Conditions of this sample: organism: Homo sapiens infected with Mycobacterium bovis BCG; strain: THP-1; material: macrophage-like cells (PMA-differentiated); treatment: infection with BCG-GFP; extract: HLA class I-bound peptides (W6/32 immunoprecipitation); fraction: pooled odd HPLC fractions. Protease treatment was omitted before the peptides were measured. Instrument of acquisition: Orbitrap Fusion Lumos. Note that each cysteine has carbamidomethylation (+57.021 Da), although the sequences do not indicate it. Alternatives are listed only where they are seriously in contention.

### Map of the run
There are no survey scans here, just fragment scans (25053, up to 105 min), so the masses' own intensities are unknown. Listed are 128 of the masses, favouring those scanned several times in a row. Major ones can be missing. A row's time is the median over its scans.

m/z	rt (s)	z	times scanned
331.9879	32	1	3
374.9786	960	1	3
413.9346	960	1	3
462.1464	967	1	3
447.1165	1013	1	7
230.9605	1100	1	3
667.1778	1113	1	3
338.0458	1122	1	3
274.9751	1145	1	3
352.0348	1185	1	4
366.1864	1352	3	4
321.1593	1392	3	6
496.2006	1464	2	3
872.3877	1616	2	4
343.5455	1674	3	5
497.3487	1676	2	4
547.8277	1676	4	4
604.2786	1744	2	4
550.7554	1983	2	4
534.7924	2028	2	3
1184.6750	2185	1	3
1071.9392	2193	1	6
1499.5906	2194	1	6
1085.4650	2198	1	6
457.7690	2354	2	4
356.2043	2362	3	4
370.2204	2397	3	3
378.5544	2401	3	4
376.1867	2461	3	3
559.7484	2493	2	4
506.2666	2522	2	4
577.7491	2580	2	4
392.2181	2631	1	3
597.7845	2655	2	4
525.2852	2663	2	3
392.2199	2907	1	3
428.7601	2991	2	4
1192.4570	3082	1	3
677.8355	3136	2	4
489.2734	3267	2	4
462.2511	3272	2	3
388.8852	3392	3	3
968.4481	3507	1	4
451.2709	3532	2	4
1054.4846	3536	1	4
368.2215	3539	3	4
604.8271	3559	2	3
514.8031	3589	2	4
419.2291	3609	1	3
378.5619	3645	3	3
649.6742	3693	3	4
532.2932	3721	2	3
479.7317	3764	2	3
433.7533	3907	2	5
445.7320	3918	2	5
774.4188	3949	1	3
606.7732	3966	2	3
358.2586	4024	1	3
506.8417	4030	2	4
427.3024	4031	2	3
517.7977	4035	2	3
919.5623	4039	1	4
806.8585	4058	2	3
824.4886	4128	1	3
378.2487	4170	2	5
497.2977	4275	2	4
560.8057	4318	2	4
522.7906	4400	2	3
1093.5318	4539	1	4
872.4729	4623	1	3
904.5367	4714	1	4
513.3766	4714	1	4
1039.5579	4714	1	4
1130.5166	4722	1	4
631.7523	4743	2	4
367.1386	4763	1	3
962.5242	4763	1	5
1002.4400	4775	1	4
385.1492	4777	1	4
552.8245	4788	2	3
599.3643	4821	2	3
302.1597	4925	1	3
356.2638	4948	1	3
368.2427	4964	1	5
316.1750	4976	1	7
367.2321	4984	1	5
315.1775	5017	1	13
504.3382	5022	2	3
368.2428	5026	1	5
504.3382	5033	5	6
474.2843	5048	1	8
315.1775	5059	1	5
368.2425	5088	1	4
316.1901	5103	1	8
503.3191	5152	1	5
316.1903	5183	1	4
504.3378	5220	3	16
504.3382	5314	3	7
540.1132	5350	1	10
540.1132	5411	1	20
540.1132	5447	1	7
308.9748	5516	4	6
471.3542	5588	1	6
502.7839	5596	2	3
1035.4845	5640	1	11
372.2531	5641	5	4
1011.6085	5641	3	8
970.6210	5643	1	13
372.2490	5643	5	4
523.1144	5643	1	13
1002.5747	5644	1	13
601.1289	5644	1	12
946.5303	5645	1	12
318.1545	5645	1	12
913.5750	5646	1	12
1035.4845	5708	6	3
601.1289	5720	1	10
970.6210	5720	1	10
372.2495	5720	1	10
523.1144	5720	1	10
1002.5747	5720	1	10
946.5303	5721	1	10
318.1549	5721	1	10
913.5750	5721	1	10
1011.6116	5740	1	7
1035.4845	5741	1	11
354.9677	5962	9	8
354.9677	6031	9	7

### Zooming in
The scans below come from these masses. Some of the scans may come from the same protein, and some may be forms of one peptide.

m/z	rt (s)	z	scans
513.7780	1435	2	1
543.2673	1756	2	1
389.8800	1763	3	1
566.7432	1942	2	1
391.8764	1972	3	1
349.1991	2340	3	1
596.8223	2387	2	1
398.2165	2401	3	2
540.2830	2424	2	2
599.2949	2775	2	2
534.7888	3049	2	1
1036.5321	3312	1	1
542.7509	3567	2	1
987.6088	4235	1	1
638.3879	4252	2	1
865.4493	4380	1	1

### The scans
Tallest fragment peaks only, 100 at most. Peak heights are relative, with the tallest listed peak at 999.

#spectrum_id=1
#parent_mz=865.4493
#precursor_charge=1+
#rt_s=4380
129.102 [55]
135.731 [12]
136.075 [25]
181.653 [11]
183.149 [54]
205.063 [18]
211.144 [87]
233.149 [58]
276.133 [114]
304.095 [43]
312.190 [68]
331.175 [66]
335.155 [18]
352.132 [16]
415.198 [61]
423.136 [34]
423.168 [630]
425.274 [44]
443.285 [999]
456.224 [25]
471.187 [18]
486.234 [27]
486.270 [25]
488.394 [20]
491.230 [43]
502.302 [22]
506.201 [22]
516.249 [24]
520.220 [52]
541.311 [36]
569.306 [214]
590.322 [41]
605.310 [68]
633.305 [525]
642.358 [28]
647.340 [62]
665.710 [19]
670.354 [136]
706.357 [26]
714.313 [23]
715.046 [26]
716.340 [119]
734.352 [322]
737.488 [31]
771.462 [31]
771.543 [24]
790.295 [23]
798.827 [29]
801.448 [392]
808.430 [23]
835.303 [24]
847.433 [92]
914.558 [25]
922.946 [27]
Sequence: FAGM(ox)PITL
Certainty: 0.99
Next best: nothing close
Fragment ions: 183.15 = internal PI-CO; 205.06 = internal GM(ox); 211.14 = internal PI; 233.15 = y2; 276.13 = b3; 312.19 = internal PIT; 415.20 = internal GM(ox)PI; 423.17 = b4; 425.27 = y4-H2O; 443.29 = y4; 456.22 = b5-CH4SO; 520.22 = b5; 569.31 = b6-CH4SO; 590.32 = y5; 605.31 = a6; 633.31 = b6; 647.34 = y6; 670.35 = b7-CH4SO; 706.36 = a7; 716.34 = b7-H2O; 734.35 = b7; 801.45 = prec-CH4SO; 847.43 = prec-H2O

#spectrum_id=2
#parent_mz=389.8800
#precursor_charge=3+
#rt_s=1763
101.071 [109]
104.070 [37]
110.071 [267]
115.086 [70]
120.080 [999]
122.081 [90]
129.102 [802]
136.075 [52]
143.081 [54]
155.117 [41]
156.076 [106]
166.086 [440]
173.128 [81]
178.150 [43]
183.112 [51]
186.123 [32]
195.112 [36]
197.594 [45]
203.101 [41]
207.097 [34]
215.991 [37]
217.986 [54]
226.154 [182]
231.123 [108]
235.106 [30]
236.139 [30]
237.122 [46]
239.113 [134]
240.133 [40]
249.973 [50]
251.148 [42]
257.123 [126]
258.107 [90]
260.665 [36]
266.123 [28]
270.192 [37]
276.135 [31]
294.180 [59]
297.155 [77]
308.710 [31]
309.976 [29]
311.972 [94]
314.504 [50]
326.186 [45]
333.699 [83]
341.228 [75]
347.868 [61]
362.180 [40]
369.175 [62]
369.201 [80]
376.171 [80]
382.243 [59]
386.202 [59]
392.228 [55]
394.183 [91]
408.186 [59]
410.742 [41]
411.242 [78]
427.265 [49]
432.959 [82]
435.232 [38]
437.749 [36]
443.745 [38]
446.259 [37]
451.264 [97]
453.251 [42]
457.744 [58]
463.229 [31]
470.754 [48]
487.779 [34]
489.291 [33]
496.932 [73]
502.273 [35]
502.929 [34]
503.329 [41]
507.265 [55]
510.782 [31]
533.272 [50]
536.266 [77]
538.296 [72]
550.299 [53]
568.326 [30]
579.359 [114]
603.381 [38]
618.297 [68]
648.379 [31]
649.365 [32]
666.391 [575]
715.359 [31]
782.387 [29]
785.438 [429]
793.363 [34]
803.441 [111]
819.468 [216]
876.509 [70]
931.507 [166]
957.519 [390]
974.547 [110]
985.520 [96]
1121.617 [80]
Sequence: (pyro)-QGKLQKHQAF
Certainty: 0.98
Next best: nothing close
Fragment ions: 101.07 = immonium Q; 110.07 = immonium H; 120.08 = immonium F; 166.09 = y1; 237.12 = y2; 297.16 = b3; 333.70 = b6++; 392.23 = b4-H2O; 427.27 = internal GKLQ; 457.74 = b8-NH3++; 538.30 = b5; 648.38 = b6-H2O; 649.37 = b6-NH3; 666.39 = b6; 785.44 = b7-H2O; 931.51 = b8; 985.52 = b9-NH3

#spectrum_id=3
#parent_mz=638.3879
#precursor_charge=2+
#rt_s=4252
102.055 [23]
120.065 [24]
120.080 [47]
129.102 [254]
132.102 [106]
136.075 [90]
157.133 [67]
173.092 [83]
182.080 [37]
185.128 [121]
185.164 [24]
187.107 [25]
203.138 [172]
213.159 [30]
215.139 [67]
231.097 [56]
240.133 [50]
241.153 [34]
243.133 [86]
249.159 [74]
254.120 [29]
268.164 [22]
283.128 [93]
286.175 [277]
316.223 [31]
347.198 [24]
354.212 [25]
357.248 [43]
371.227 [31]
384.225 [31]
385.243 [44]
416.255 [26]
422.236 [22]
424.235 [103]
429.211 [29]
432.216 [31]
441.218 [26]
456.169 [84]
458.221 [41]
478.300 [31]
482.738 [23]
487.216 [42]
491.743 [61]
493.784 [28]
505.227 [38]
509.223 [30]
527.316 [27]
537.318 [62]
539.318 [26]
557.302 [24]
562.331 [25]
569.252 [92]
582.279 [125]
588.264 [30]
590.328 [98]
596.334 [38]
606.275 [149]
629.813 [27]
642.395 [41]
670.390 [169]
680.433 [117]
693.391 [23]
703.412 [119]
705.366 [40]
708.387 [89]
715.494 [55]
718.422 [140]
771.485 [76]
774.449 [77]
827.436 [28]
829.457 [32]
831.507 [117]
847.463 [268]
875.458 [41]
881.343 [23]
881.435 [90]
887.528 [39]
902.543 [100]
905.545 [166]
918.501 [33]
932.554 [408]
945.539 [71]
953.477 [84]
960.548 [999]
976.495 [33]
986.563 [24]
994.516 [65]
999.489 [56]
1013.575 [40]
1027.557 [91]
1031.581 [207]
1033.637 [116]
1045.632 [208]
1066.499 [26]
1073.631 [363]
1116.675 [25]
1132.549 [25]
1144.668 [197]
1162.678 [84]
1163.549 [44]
Sequence: IEKPAGPPGILAL
Certainty: 0.99
Next best: nothing close
Fragment ions: 102.06 = immonium E; 132.10 = y1; 185.13 = y2-H2O; 203.14 = y2; 215.14 = a2; 243.13 = b2; 268.16 = internal PGI; 316.22 = y3; 347.20 = b7++; 354.21 = internal KPAG; 371.23 = b3; 424.24 = b9++; 478.30 = internal PPGIL; 537.32 = b11++; 539.32 = b5; 596.33 = b6; 680.43 = y7; 693.39 = b7; 829.46 = b9-H2O; 847.46 = b9; 905.55 = y10; 932.55 = a10; 960.55 = b10; 1033.64 = y11; 1045.63 = a11; 1073.63 = b11; 1116.68 = a12; 1144.67 = b12; 1162.68 = y12

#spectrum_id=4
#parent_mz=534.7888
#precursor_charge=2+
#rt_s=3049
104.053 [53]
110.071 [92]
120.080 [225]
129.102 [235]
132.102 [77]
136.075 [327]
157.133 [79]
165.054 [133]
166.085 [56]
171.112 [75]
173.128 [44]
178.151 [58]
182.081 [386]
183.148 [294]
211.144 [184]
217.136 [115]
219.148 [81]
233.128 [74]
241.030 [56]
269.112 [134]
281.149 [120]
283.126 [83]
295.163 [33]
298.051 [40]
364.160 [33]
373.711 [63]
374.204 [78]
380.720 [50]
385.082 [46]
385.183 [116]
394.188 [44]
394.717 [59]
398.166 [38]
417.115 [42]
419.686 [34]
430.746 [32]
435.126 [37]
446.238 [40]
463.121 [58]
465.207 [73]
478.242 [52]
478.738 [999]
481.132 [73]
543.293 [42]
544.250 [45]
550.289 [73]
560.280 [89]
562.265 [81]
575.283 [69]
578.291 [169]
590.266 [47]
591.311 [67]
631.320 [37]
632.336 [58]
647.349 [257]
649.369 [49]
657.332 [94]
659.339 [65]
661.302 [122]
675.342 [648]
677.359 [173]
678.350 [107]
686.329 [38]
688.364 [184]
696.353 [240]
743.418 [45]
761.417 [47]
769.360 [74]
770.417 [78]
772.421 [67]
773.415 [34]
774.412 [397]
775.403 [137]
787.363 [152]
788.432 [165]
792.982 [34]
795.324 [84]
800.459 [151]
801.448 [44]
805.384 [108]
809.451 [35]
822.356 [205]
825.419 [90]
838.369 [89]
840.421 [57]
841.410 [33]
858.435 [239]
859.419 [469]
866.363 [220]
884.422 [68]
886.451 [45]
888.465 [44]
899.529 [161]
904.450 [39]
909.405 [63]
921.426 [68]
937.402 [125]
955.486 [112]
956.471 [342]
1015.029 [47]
Sequence: LPPEHTIVY
Certainty: 0.99
Next best: nothing close
Fragment ions: 110.07 = immonium H; 136.08 = immonium Y; 182.08 = y1; 183.15 = a2; 211.14 = b2; 281.15 = y2; 364.16 = internal PEH; 394.72 = b7++; 465.21 = internal PEHT; 478.24 = y8++; 578.29 = internal PEHTI; 632.34 = y5; 647.35 = a6; 657.33 = b6-H2O; 675.34 = b6; 677.36 = internal PEHTIV; 770.42 = b7-H2O; 788.43 = b7; 840.42 = y7-H2O; 858.44 = y7; 955.49 = y8
Apparently also in the isolation window: IPYGKEISY [z=2] - 269.11 = y2; 374.20 = b3; 688.36 = b6; 696.35 = y6; 801.45 = b7; 859.42 = y7; 956.47 = y8

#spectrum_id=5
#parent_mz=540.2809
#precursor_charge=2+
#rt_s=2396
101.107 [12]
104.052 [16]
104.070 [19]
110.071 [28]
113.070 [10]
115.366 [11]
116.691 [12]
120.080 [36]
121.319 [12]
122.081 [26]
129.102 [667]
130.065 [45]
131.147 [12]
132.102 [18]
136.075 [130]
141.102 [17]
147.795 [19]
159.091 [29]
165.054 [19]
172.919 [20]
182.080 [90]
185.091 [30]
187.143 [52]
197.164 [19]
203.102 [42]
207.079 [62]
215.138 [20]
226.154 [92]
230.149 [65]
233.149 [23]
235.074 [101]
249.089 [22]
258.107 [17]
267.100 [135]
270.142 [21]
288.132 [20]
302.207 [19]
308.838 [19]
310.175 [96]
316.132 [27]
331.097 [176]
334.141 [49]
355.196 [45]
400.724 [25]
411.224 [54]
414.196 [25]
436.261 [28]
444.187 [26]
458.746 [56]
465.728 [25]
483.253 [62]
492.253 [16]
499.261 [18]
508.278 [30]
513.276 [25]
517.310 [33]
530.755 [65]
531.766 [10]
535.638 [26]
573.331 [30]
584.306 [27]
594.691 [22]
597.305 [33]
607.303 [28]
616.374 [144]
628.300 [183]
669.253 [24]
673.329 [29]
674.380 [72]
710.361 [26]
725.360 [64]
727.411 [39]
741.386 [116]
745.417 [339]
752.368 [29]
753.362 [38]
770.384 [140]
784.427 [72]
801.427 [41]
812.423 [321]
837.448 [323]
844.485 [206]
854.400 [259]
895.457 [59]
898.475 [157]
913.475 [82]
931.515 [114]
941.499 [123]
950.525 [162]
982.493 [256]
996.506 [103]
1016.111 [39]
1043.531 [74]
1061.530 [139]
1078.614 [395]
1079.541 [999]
Sequence: PKEQWTKY
Certainty: 0.99
Next best: nothing close
Fragment ions: 101.11 = immonium K; 136.08 = immonium Y; 159.09 = immonium W; 182.08 = y1; 226.15 = b2; 310.18 = y2; 355.20 = b3; 411.22 = y3; 483.25 = b4; 531.77 = prec-NH3++; 597.31 = y4; 725.36 = y5; 752.37 = b6-H2O; 753.36 = b6-NH3; 770.38 = b6; 854.40 = y6; 898.48 = b7; 982.49 = y7; 1079.54 = prec
Apparently also in the isolation window: KLYTGLREV [z=2] - 573.33 = y5; 674.38 = y6; 837.45 = y7; 950.53 = y8

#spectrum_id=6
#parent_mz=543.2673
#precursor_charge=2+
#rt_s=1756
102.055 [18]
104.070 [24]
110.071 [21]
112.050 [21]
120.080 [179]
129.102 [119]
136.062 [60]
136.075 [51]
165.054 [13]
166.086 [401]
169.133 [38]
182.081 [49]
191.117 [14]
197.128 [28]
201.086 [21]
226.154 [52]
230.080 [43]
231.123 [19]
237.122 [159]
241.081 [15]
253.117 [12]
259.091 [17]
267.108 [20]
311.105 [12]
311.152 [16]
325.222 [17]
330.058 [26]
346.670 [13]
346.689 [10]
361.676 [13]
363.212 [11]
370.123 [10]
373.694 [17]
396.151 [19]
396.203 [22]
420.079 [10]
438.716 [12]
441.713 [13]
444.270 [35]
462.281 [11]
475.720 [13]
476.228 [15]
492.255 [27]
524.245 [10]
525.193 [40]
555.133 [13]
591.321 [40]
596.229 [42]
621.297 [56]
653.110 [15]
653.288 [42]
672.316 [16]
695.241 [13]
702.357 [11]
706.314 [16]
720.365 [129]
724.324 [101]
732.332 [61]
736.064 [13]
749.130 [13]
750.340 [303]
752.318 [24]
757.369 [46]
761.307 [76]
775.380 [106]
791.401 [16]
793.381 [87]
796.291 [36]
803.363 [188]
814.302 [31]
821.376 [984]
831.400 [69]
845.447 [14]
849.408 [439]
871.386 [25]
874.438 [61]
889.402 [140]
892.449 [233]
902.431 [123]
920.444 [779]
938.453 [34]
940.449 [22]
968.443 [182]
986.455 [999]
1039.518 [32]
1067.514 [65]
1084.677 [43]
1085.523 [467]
Sequence: VPKHEEEAF
Certainty: 0.99
Next best: nothing close
Fragment ions: 102.06 = immonium E; 110.07 = immonium H; 120.08 = immonium F; 166.09 = y1; 169.13 = a2; 197.13 = b2; 201.09 = internal EA; 226.15 = internal PK; 237.12 = y2; 241.08 = internal EE-H2O; 259.09 = internal EE; 267.11 = internal HE; 325.22 = b3; 363.21 = internal PKH; 396.15 = internal HEE; 444.27 = b4-H2O; 462.28 = b4; 492.26 = internal PKHE; 524.25 = internal KHEE; 525.19 = internal HEEE; 591.32 = b5; 621.30 = internal PKHEE; 702.36 = b6-H2O; 720.37 = b6; 750.34 = internal PKHEEE; 761.31 = y6; 831.40 = b7-H2O; 849.41 = b7; 871.39 = y7-H2O; 889.40 = y7; 892.45 = a8; 902.43 = b8-H2O; 920.44 = b8; 968.44 = y8-H2O; 986.46 = y8; 1085.52 = prec

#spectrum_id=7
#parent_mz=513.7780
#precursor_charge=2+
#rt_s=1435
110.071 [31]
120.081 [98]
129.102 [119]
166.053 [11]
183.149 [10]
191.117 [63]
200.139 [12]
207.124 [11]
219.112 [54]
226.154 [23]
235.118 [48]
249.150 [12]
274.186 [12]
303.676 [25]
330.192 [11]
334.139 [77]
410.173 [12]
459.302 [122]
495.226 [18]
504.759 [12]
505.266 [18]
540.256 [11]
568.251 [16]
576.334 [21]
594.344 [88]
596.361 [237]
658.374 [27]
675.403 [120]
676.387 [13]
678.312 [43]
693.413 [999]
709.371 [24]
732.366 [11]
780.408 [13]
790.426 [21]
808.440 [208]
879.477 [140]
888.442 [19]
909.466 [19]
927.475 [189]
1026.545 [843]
Sequence: FADPHGKRV
Certainty: 0.99
Next best: nothing close
Fragment ions: 110.07 = immonium H; 120.08 = immonium F; 191.12 = a2; 207.12 = internal PH-CO; 219.11 = b2; 235.12 = internal PH; 274.19 = y2; 334.14 = b3; 459.30 = y4; 505.27 = prec-NH3++; 540.26 = a5; 568.25 = b5; 576.33 = internal PHGKR; 596.36 = y5; 676.39 = y6-NH3; 693.41 = y6; 790.43 = y7-H2O; 808.44 = y7; 879.48 = y8; 909.47 = b8; 1026.55 = prec

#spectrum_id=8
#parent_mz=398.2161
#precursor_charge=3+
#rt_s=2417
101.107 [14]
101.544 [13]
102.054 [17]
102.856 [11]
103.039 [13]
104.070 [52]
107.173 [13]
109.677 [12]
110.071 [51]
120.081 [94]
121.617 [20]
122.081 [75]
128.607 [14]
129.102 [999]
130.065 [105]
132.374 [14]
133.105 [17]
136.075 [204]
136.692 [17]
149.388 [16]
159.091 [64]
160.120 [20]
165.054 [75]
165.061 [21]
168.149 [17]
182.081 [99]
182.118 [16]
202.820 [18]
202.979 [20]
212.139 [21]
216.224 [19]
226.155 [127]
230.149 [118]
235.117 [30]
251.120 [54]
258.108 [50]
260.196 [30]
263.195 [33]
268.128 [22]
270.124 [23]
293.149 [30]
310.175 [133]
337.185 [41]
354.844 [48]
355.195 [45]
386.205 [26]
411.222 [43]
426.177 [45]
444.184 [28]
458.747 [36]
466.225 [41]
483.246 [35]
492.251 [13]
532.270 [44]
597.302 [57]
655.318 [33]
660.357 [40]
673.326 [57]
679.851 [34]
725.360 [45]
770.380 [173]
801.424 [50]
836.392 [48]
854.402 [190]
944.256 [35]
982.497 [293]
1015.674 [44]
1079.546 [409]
Relative to scan 5, this peptide measures about 113.08 Da heavier. The peaks in common include that scan's y1, y2, y3, y4, y5, y6 and y7.
Sequence: LPKEQWTKY
Certainty: 0.99
Next best: nothing close
Fragment ions: 101.11 = immonium K; 102.05 = immonium E; 136.08 = immonium Y; 159.09 = immonium W; 182.08 = y1; 293.15 = y2-NH3; 310.18 = y2; 337.19 = internal PKE-H2O; 355.20 = internal PKE; 386.21 = internal KEQ; 411.22 = y3; 426.18 = internal EQW-H2O; 444.18 = internal EQW; 597.30 = y4; 725.36 = y5; 770.38 = internal PKEQWT; 836.39 = y6-H2O; 854.40 = y6; 982.50 = y7; 1079.55 = y8

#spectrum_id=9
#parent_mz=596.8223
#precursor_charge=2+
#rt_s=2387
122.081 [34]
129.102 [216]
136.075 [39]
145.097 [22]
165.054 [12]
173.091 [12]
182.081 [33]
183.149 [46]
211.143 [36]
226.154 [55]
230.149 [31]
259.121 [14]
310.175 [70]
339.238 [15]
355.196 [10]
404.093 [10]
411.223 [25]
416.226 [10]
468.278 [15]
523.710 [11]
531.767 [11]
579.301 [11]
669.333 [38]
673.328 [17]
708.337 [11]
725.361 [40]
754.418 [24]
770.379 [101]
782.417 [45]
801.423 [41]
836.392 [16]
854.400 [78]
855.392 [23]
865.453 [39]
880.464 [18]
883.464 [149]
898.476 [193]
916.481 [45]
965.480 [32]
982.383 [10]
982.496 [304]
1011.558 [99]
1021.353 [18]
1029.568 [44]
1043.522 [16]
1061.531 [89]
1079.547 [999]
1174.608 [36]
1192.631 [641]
The same neutral mass as scan 8, in a different charge state. The peaks in common include that scan's y1, y2, y3, y5, y6, y7 and y8.
Sequence: LPKEQWTKY
Certainty: 0.99
Next best: nothing close
Fragment ions: 136.08 = immonium Y; 182.08 = y1; 183.15 = a2; 211.14 = b2; 226.15 = internal PK; 230.15 = internal TK; 310.18 = y2; 339.24 = b3; 355.20 = internal PKE; 411.22 = y3; 416.23 = internal WTK; 468.28 = b4; 531.77 = y8-NH3++; 669.33 = internal PKEQW; 708.34 = y5-NH3; 725.36 = y5; 754.42 = a6; 770.38 = internal PKEQWT; 782.42 = b6; 836.39 = y6-H2O; 854.40 = y6; 865.45 = b7-H2O; 883.46 = b7; 982.50 = y7; 1011.56 = b8; 1061.53 = y8-H2O; 1079.55 = y8; 1192.63 = prec

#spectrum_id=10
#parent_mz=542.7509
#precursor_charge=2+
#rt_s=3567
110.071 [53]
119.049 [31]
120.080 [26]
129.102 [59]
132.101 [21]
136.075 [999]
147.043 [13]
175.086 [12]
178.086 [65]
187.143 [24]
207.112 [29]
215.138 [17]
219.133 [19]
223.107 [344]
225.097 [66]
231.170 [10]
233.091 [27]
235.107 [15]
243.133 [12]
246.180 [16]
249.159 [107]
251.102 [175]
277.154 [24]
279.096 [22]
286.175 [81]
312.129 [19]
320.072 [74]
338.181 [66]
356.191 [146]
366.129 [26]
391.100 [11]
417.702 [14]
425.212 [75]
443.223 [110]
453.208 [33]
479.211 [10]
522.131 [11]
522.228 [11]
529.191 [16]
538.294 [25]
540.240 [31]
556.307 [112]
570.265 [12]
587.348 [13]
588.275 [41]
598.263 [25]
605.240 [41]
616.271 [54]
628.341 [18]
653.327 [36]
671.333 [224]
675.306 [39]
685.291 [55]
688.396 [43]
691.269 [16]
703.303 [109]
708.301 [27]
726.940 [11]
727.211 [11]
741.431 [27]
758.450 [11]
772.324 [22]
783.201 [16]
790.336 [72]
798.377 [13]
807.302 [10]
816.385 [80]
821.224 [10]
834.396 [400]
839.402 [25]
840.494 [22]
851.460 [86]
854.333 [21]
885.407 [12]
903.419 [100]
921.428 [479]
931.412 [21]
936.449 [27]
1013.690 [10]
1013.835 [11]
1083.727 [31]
Sequence: YSYDLSHSL
Certainty: 0.99
Next best: nothing close
Fragment ions: 110.07 = immonium H; 132.10 = y1; 136.08 = immonium Y; 219.13 = y2; 223.11 = a2; 225.10 = internal SH; 233.09 = b2-H2O; 251.10 = b2; 279.10 = internal YD; 312.13 = internal SHS; 338.18 = y3-H2O; 356.19 = y3; 366.13 = internal SYD; 417.70 = y7++; 425.21 = y4-H2O; 443.22 = y4; 453.21 = internal DLSH; 479.21 = internal SYDL; 529.19 = b4; 538.29 = y5-H2O; 556.31 = y5; 653.33 = y6-H2O; 671.33 = y6; 816.39 = y7-H2O; 834.40 = y7; 903.42 = y8-H2O; 921.43 = y8

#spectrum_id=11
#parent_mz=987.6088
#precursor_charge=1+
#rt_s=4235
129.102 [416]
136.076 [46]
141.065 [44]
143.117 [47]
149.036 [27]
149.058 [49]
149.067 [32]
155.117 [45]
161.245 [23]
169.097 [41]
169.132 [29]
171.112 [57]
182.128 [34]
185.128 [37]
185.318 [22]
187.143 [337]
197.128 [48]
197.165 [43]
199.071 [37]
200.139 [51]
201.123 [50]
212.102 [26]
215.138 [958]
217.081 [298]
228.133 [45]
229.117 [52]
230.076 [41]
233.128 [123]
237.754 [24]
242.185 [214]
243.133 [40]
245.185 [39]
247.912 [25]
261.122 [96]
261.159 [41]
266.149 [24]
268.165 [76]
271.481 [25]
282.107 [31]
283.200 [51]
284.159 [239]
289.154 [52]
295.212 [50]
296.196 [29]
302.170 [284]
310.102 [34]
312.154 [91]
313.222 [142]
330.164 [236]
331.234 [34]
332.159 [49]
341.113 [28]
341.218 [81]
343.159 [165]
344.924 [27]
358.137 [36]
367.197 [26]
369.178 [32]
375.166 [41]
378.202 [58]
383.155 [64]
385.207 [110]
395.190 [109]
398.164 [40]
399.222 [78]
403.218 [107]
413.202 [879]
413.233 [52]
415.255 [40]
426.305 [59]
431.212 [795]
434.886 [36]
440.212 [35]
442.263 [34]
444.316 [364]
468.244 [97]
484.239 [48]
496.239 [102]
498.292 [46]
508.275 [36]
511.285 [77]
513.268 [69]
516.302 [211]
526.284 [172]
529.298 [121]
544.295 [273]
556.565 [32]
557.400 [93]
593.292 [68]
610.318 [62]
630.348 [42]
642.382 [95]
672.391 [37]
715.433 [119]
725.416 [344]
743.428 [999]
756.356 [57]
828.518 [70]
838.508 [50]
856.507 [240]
Sequence: TLSEIKALL
Certainty: 0.99
Next best: nothing close
Fragment ions: 185.13 = internal AL; 187.14 = a2; 199.07 = internal SE-H2O; 200.14 = internal KA; 201.12 = internal LS; 215.14 = b2; 217.08 = internal SE; 242.19 = internal IK; 243.13 = internal EI; 245.19 = y2; 302.17 = b3; 312.15 = internal LSE-H2O; 313.22 = internal IKA; 330.16 = internal LSE; 403.22 = a4; 413.20 = b4-H2O; 426.31 = y4-H2O; 431.21 = b4; 442.26 = internal EIKA; 444.32 = y4; 516.30 = a5; 526.28 = b5-H2O; 544.30 = b5; 557.40 = y5; 672.39 = b6; 715.43 = a7; 725.42 = b7-H2O; 743.43 = b7; 828.52 = a8; 838.51 = b8-H2O; 856.51 = b8

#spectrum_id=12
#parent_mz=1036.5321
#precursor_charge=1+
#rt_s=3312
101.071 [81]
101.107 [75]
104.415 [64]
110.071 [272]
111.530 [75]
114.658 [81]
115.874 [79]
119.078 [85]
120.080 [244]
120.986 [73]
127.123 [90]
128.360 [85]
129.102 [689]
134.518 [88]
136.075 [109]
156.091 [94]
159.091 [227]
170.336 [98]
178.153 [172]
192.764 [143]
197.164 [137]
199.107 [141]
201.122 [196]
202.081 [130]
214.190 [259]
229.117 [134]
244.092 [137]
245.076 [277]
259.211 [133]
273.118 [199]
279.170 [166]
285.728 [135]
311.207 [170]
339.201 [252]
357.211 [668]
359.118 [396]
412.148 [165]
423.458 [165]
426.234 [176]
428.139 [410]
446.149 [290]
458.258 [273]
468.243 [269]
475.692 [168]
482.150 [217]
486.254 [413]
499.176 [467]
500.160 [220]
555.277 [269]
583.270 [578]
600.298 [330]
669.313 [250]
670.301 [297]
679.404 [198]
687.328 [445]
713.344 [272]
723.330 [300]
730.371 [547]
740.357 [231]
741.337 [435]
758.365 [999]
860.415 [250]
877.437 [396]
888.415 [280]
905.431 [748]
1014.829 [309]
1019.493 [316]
Sequence: KLDENSAFL
Certainty: 0.99
Next best: nothing close
Fragment ions: 101.11 = a1; 120.08 = immonium F; 201.12 = internal LD-CO; 202.08 = internal NS; 214.19 = a2; 229.12 = internal LD; 244.09 = internal EN; 245.08 = internal DE; 273.12 = internal NSA; 279.17 = y2; 357.21 = b3; 359.12 = internal DEN; 446.15 = internal DENS; 458.26 = a4; 468.24 = b4-H2O; 486.25 = b4; 583.27 = b5-NH3; 600.30 = b5; 669.31 = b6-H2O; 670.30 = b6-NH3; 687.33 = b6; 730.37 = a7; 740.36 = b7-H2O; 741.34 = b7-NH3; 758.37 = b7; 877.44 = a8; 905.43 = b8; 1019.49 = prec-NH3

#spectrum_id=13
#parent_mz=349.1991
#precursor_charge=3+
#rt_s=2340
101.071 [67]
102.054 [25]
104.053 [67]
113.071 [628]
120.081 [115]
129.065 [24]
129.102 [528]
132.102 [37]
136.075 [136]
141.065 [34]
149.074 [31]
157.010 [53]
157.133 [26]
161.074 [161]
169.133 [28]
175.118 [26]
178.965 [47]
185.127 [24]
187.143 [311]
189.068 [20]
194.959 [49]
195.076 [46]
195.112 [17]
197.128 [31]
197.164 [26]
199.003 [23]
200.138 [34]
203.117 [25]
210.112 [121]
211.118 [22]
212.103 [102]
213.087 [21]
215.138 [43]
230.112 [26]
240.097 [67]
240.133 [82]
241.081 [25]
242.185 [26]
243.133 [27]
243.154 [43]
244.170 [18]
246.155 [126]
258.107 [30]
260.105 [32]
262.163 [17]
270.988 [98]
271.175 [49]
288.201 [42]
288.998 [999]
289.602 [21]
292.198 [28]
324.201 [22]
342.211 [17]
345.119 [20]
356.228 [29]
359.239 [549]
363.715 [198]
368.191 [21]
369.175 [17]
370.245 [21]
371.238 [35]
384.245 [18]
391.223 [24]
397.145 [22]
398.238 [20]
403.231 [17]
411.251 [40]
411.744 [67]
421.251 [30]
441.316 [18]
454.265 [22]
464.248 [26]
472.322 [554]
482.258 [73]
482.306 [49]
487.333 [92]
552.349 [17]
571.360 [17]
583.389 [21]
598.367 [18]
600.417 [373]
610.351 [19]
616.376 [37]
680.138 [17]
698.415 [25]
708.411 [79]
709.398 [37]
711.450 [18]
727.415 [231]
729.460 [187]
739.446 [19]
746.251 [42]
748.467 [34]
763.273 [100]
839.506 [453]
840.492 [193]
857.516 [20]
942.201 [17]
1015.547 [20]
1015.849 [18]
Sequence: GMQEKLARL
Certainty: 0.99
Next best: nothing close
Fragment ions: 101.07 = immonium Q; 102.05 = immonium E; 104.05 = immonium M; 132.10 = y1; 161.07 = a2; 189.07 = b2; 271.18 = y2-NH3; 288.20 = y2; 292.20 = y5-NH3++; 342.21 = y3-NH3; 356.23 = y6-H2O++; 359.24 = y3; 472.32 = y4; 583.39 = y5-NH3; 600.42 = y5; 711.45 = y6-H2O; 729.46 = y6; 839.51 = y7-H2O; 840.49 = y7-NH3; 857.52 = y7

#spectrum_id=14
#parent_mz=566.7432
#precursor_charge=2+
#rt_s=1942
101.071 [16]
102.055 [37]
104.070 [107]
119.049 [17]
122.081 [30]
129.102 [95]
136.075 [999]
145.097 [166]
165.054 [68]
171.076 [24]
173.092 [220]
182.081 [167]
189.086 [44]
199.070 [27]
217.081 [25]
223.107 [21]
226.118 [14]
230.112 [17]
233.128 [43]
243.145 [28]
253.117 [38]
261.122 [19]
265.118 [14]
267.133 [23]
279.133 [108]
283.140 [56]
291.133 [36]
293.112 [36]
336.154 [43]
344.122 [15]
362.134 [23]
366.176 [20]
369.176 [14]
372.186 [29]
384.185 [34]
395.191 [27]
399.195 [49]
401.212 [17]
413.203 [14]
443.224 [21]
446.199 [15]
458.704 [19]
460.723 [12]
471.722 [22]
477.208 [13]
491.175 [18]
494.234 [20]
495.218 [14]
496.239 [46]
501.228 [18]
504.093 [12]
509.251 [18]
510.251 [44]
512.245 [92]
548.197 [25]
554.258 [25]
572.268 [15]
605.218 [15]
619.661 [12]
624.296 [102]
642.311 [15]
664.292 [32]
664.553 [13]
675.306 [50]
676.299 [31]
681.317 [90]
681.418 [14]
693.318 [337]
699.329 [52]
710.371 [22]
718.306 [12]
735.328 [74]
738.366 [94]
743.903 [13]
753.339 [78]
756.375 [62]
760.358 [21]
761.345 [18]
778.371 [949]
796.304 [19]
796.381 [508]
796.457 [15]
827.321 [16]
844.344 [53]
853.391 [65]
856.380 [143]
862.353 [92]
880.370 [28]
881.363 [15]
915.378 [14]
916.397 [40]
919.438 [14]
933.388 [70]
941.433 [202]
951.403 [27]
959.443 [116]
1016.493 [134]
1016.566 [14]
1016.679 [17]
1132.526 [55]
Sequence: ESYENKEAY
Certainty: 0.99
Next best: nothing close
Fragment ions: 102.06 = a1; 136.08 = immonium Y; 182.08 = y1; 189.09 = a2; 199.07 = b2-H2O; 217.08 = b2; 253.12 = y2; 362.13 = b3-H2O; 372.19 = internal ENK; 443.22 = internal NKEA; 458.70 = y7++; 491.18 = b4-H2O; 501.23 = internal ENKE; 510.25 = y4; 605.22 = b5-H2O; 624.30 = y5; 735.33 = y6-H2O; 753.34 = y6; 862.35 = b7-H2O; 880.37 = b7; 916.40 = y7; 933.39 = b8-H2O; 951.40 = b8

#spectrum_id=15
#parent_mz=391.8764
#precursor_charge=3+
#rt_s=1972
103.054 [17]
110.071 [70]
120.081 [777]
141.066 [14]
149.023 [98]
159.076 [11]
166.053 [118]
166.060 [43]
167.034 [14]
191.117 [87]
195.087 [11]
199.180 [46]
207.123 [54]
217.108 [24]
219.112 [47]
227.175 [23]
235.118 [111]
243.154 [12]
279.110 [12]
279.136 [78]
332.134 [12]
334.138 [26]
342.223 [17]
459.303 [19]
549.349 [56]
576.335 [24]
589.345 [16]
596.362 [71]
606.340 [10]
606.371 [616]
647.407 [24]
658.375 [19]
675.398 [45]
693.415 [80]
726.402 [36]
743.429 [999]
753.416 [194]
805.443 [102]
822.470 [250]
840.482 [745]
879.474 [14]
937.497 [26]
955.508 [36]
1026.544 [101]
Compared with scan 7, this peptide measures about 147.07 Da heavier. The peaks in common include that scan's b2 and b3. Moved by the same mass: that scan's y4 to 606.37 (y5 here), y5 to 743.43 (y6 here), y6 to 840.48 (y7 here), y7 to 955.51 (y8 here), y8 to 1026.54 (y9 here).
Sequence: FADPHGKRVF
Certainty: 0.99
Next best: nothing close
Fragment ions: 110.07 = immonium H; 120.08 = immonium F; 191.12 = a2; 195.09 = internal HG; 207.12 = internal PH-CO; 219.11 = b2; 235.12 = internal PH; 334.14 = b3; 342.22 = internal GKR; 549.35 = y4; 576.34 = internal PHGKR; 589.35 = y5-NH3; 606.37 = y5; 726.40 = y6-NH3; 743.43 = y6; 840.48 = y7; 937.50 = y8-H2O; 955.51 = y8; 1026.54 = y9

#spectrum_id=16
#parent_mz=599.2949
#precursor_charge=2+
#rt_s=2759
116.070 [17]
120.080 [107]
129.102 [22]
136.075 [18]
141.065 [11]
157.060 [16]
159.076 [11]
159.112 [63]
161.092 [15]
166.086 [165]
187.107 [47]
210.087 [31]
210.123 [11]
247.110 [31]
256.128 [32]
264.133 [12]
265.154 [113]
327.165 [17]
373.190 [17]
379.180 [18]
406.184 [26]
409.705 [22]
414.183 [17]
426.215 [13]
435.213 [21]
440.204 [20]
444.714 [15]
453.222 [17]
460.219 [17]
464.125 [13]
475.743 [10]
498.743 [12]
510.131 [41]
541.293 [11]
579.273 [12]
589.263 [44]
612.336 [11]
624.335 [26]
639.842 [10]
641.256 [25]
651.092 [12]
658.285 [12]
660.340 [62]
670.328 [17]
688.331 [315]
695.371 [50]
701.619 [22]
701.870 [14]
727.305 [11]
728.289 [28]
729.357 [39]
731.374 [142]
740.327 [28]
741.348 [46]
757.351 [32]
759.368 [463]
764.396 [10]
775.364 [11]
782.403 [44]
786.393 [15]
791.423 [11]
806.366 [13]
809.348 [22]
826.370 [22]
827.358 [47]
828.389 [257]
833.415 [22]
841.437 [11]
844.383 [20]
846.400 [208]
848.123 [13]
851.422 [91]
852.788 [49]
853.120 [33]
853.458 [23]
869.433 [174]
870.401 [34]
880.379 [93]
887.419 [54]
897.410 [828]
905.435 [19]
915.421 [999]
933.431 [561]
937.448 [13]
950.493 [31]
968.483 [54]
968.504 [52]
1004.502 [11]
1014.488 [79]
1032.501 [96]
Sequence: M(ox)PKSEVASSVF
Certainty: 0.99
Next best: nothing close
Fragment ions: 120.08 = immonium F; 141.07 = internal AS-H2O; 159.08 = internal AS; 159.11 = internal SV-CO; 166.09 = y1; 187.11 = internal SV; 265.15 = y2; 373.19 = b3; 460.22 = b4; 541.29 = internal PKSEV; 589.26 = b5; 612.34 = internal PKSEVA; 624.34 = b6-CH4SO; 660.34 = a6; 688.33 = b6; 695.37 = b7-CH4SO; 731.37 = a7; 759.37 = b7; 782.40 = b8-CH4SO; 828.39 = b8-H2O; 846.40 = b8; 869.43 = b9-CH4SO; 905.44 = a9; 915.42 = b9-H2O; 933.43 = b9; 968.50 = b10-CH4SO; 1004.50 = a10; 1014.49 = b10-H2O; 1032.50 = b10

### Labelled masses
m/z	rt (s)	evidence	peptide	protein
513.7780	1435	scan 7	FADPHGKRV	CLASP2
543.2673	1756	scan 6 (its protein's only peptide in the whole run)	VPKHEEEAF	MRPS34 (rests on one peptide)
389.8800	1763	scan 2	(pyro)-QGKLQKHQAF	SPTAN1
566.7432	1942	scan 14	ESYENKEAY	NIBAN1
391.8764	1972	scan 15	FADPHGKRVF	CLASP2
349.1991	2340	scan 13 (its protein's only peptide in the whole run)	GMQEKLARL	CCDC28A (rests on one peptide)
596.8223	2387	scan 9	LPKEQWTKY	UQCRB
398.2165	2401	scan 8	LPKEQWTKY	UQCRB
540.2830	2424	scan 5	PKEQWTKY	UQCRB
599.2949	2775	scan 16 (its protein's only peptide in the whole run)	M(ox)PKSEVASSVF	OSBPL11 (rests on one peptide)
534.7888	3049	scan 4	LPPEHTIVY	FIG4
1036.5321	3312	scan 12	KLDENSAFL	SPTAN1
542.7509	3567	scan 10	YSYDLSHSL	FIG4
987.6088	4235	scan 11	TLSEIKALL	ACTN1
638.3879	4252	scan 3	IEKPAGPPGILAL	MYH9
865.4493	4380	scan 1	FAGM(ox)PITL	SHC1

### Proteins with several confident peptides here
- Scans 2 and 12: 2 peptides of Spectrin alpha chain, non-erythrocytic 1 (SPTAN1, Q13813, Homo sapiens). These scans cover residues 79-88 and 1971-1979 of its 2472 residues.
- Scans 4 and 10: 2 peptides of Polyphosphoinositide phosphatase (FIG4, Q92562, Homo sapiens). These scans cover residues 167-175 and 405-413 of its 907 residues.
- Scans 5, 8 and 9: 2 peptides of Cytochrome b-c1 complex subunit 7 (UQCRB, P14927, Homo sapiens). These scans cover residues 76-84 of its 111 residues.
- Scans 7 and 15: 2 peptides of CLIP-associating protein 2 (CLASP2, O75122, Homo sapiens). These scans cover residues 703-712 of its 1294 residues.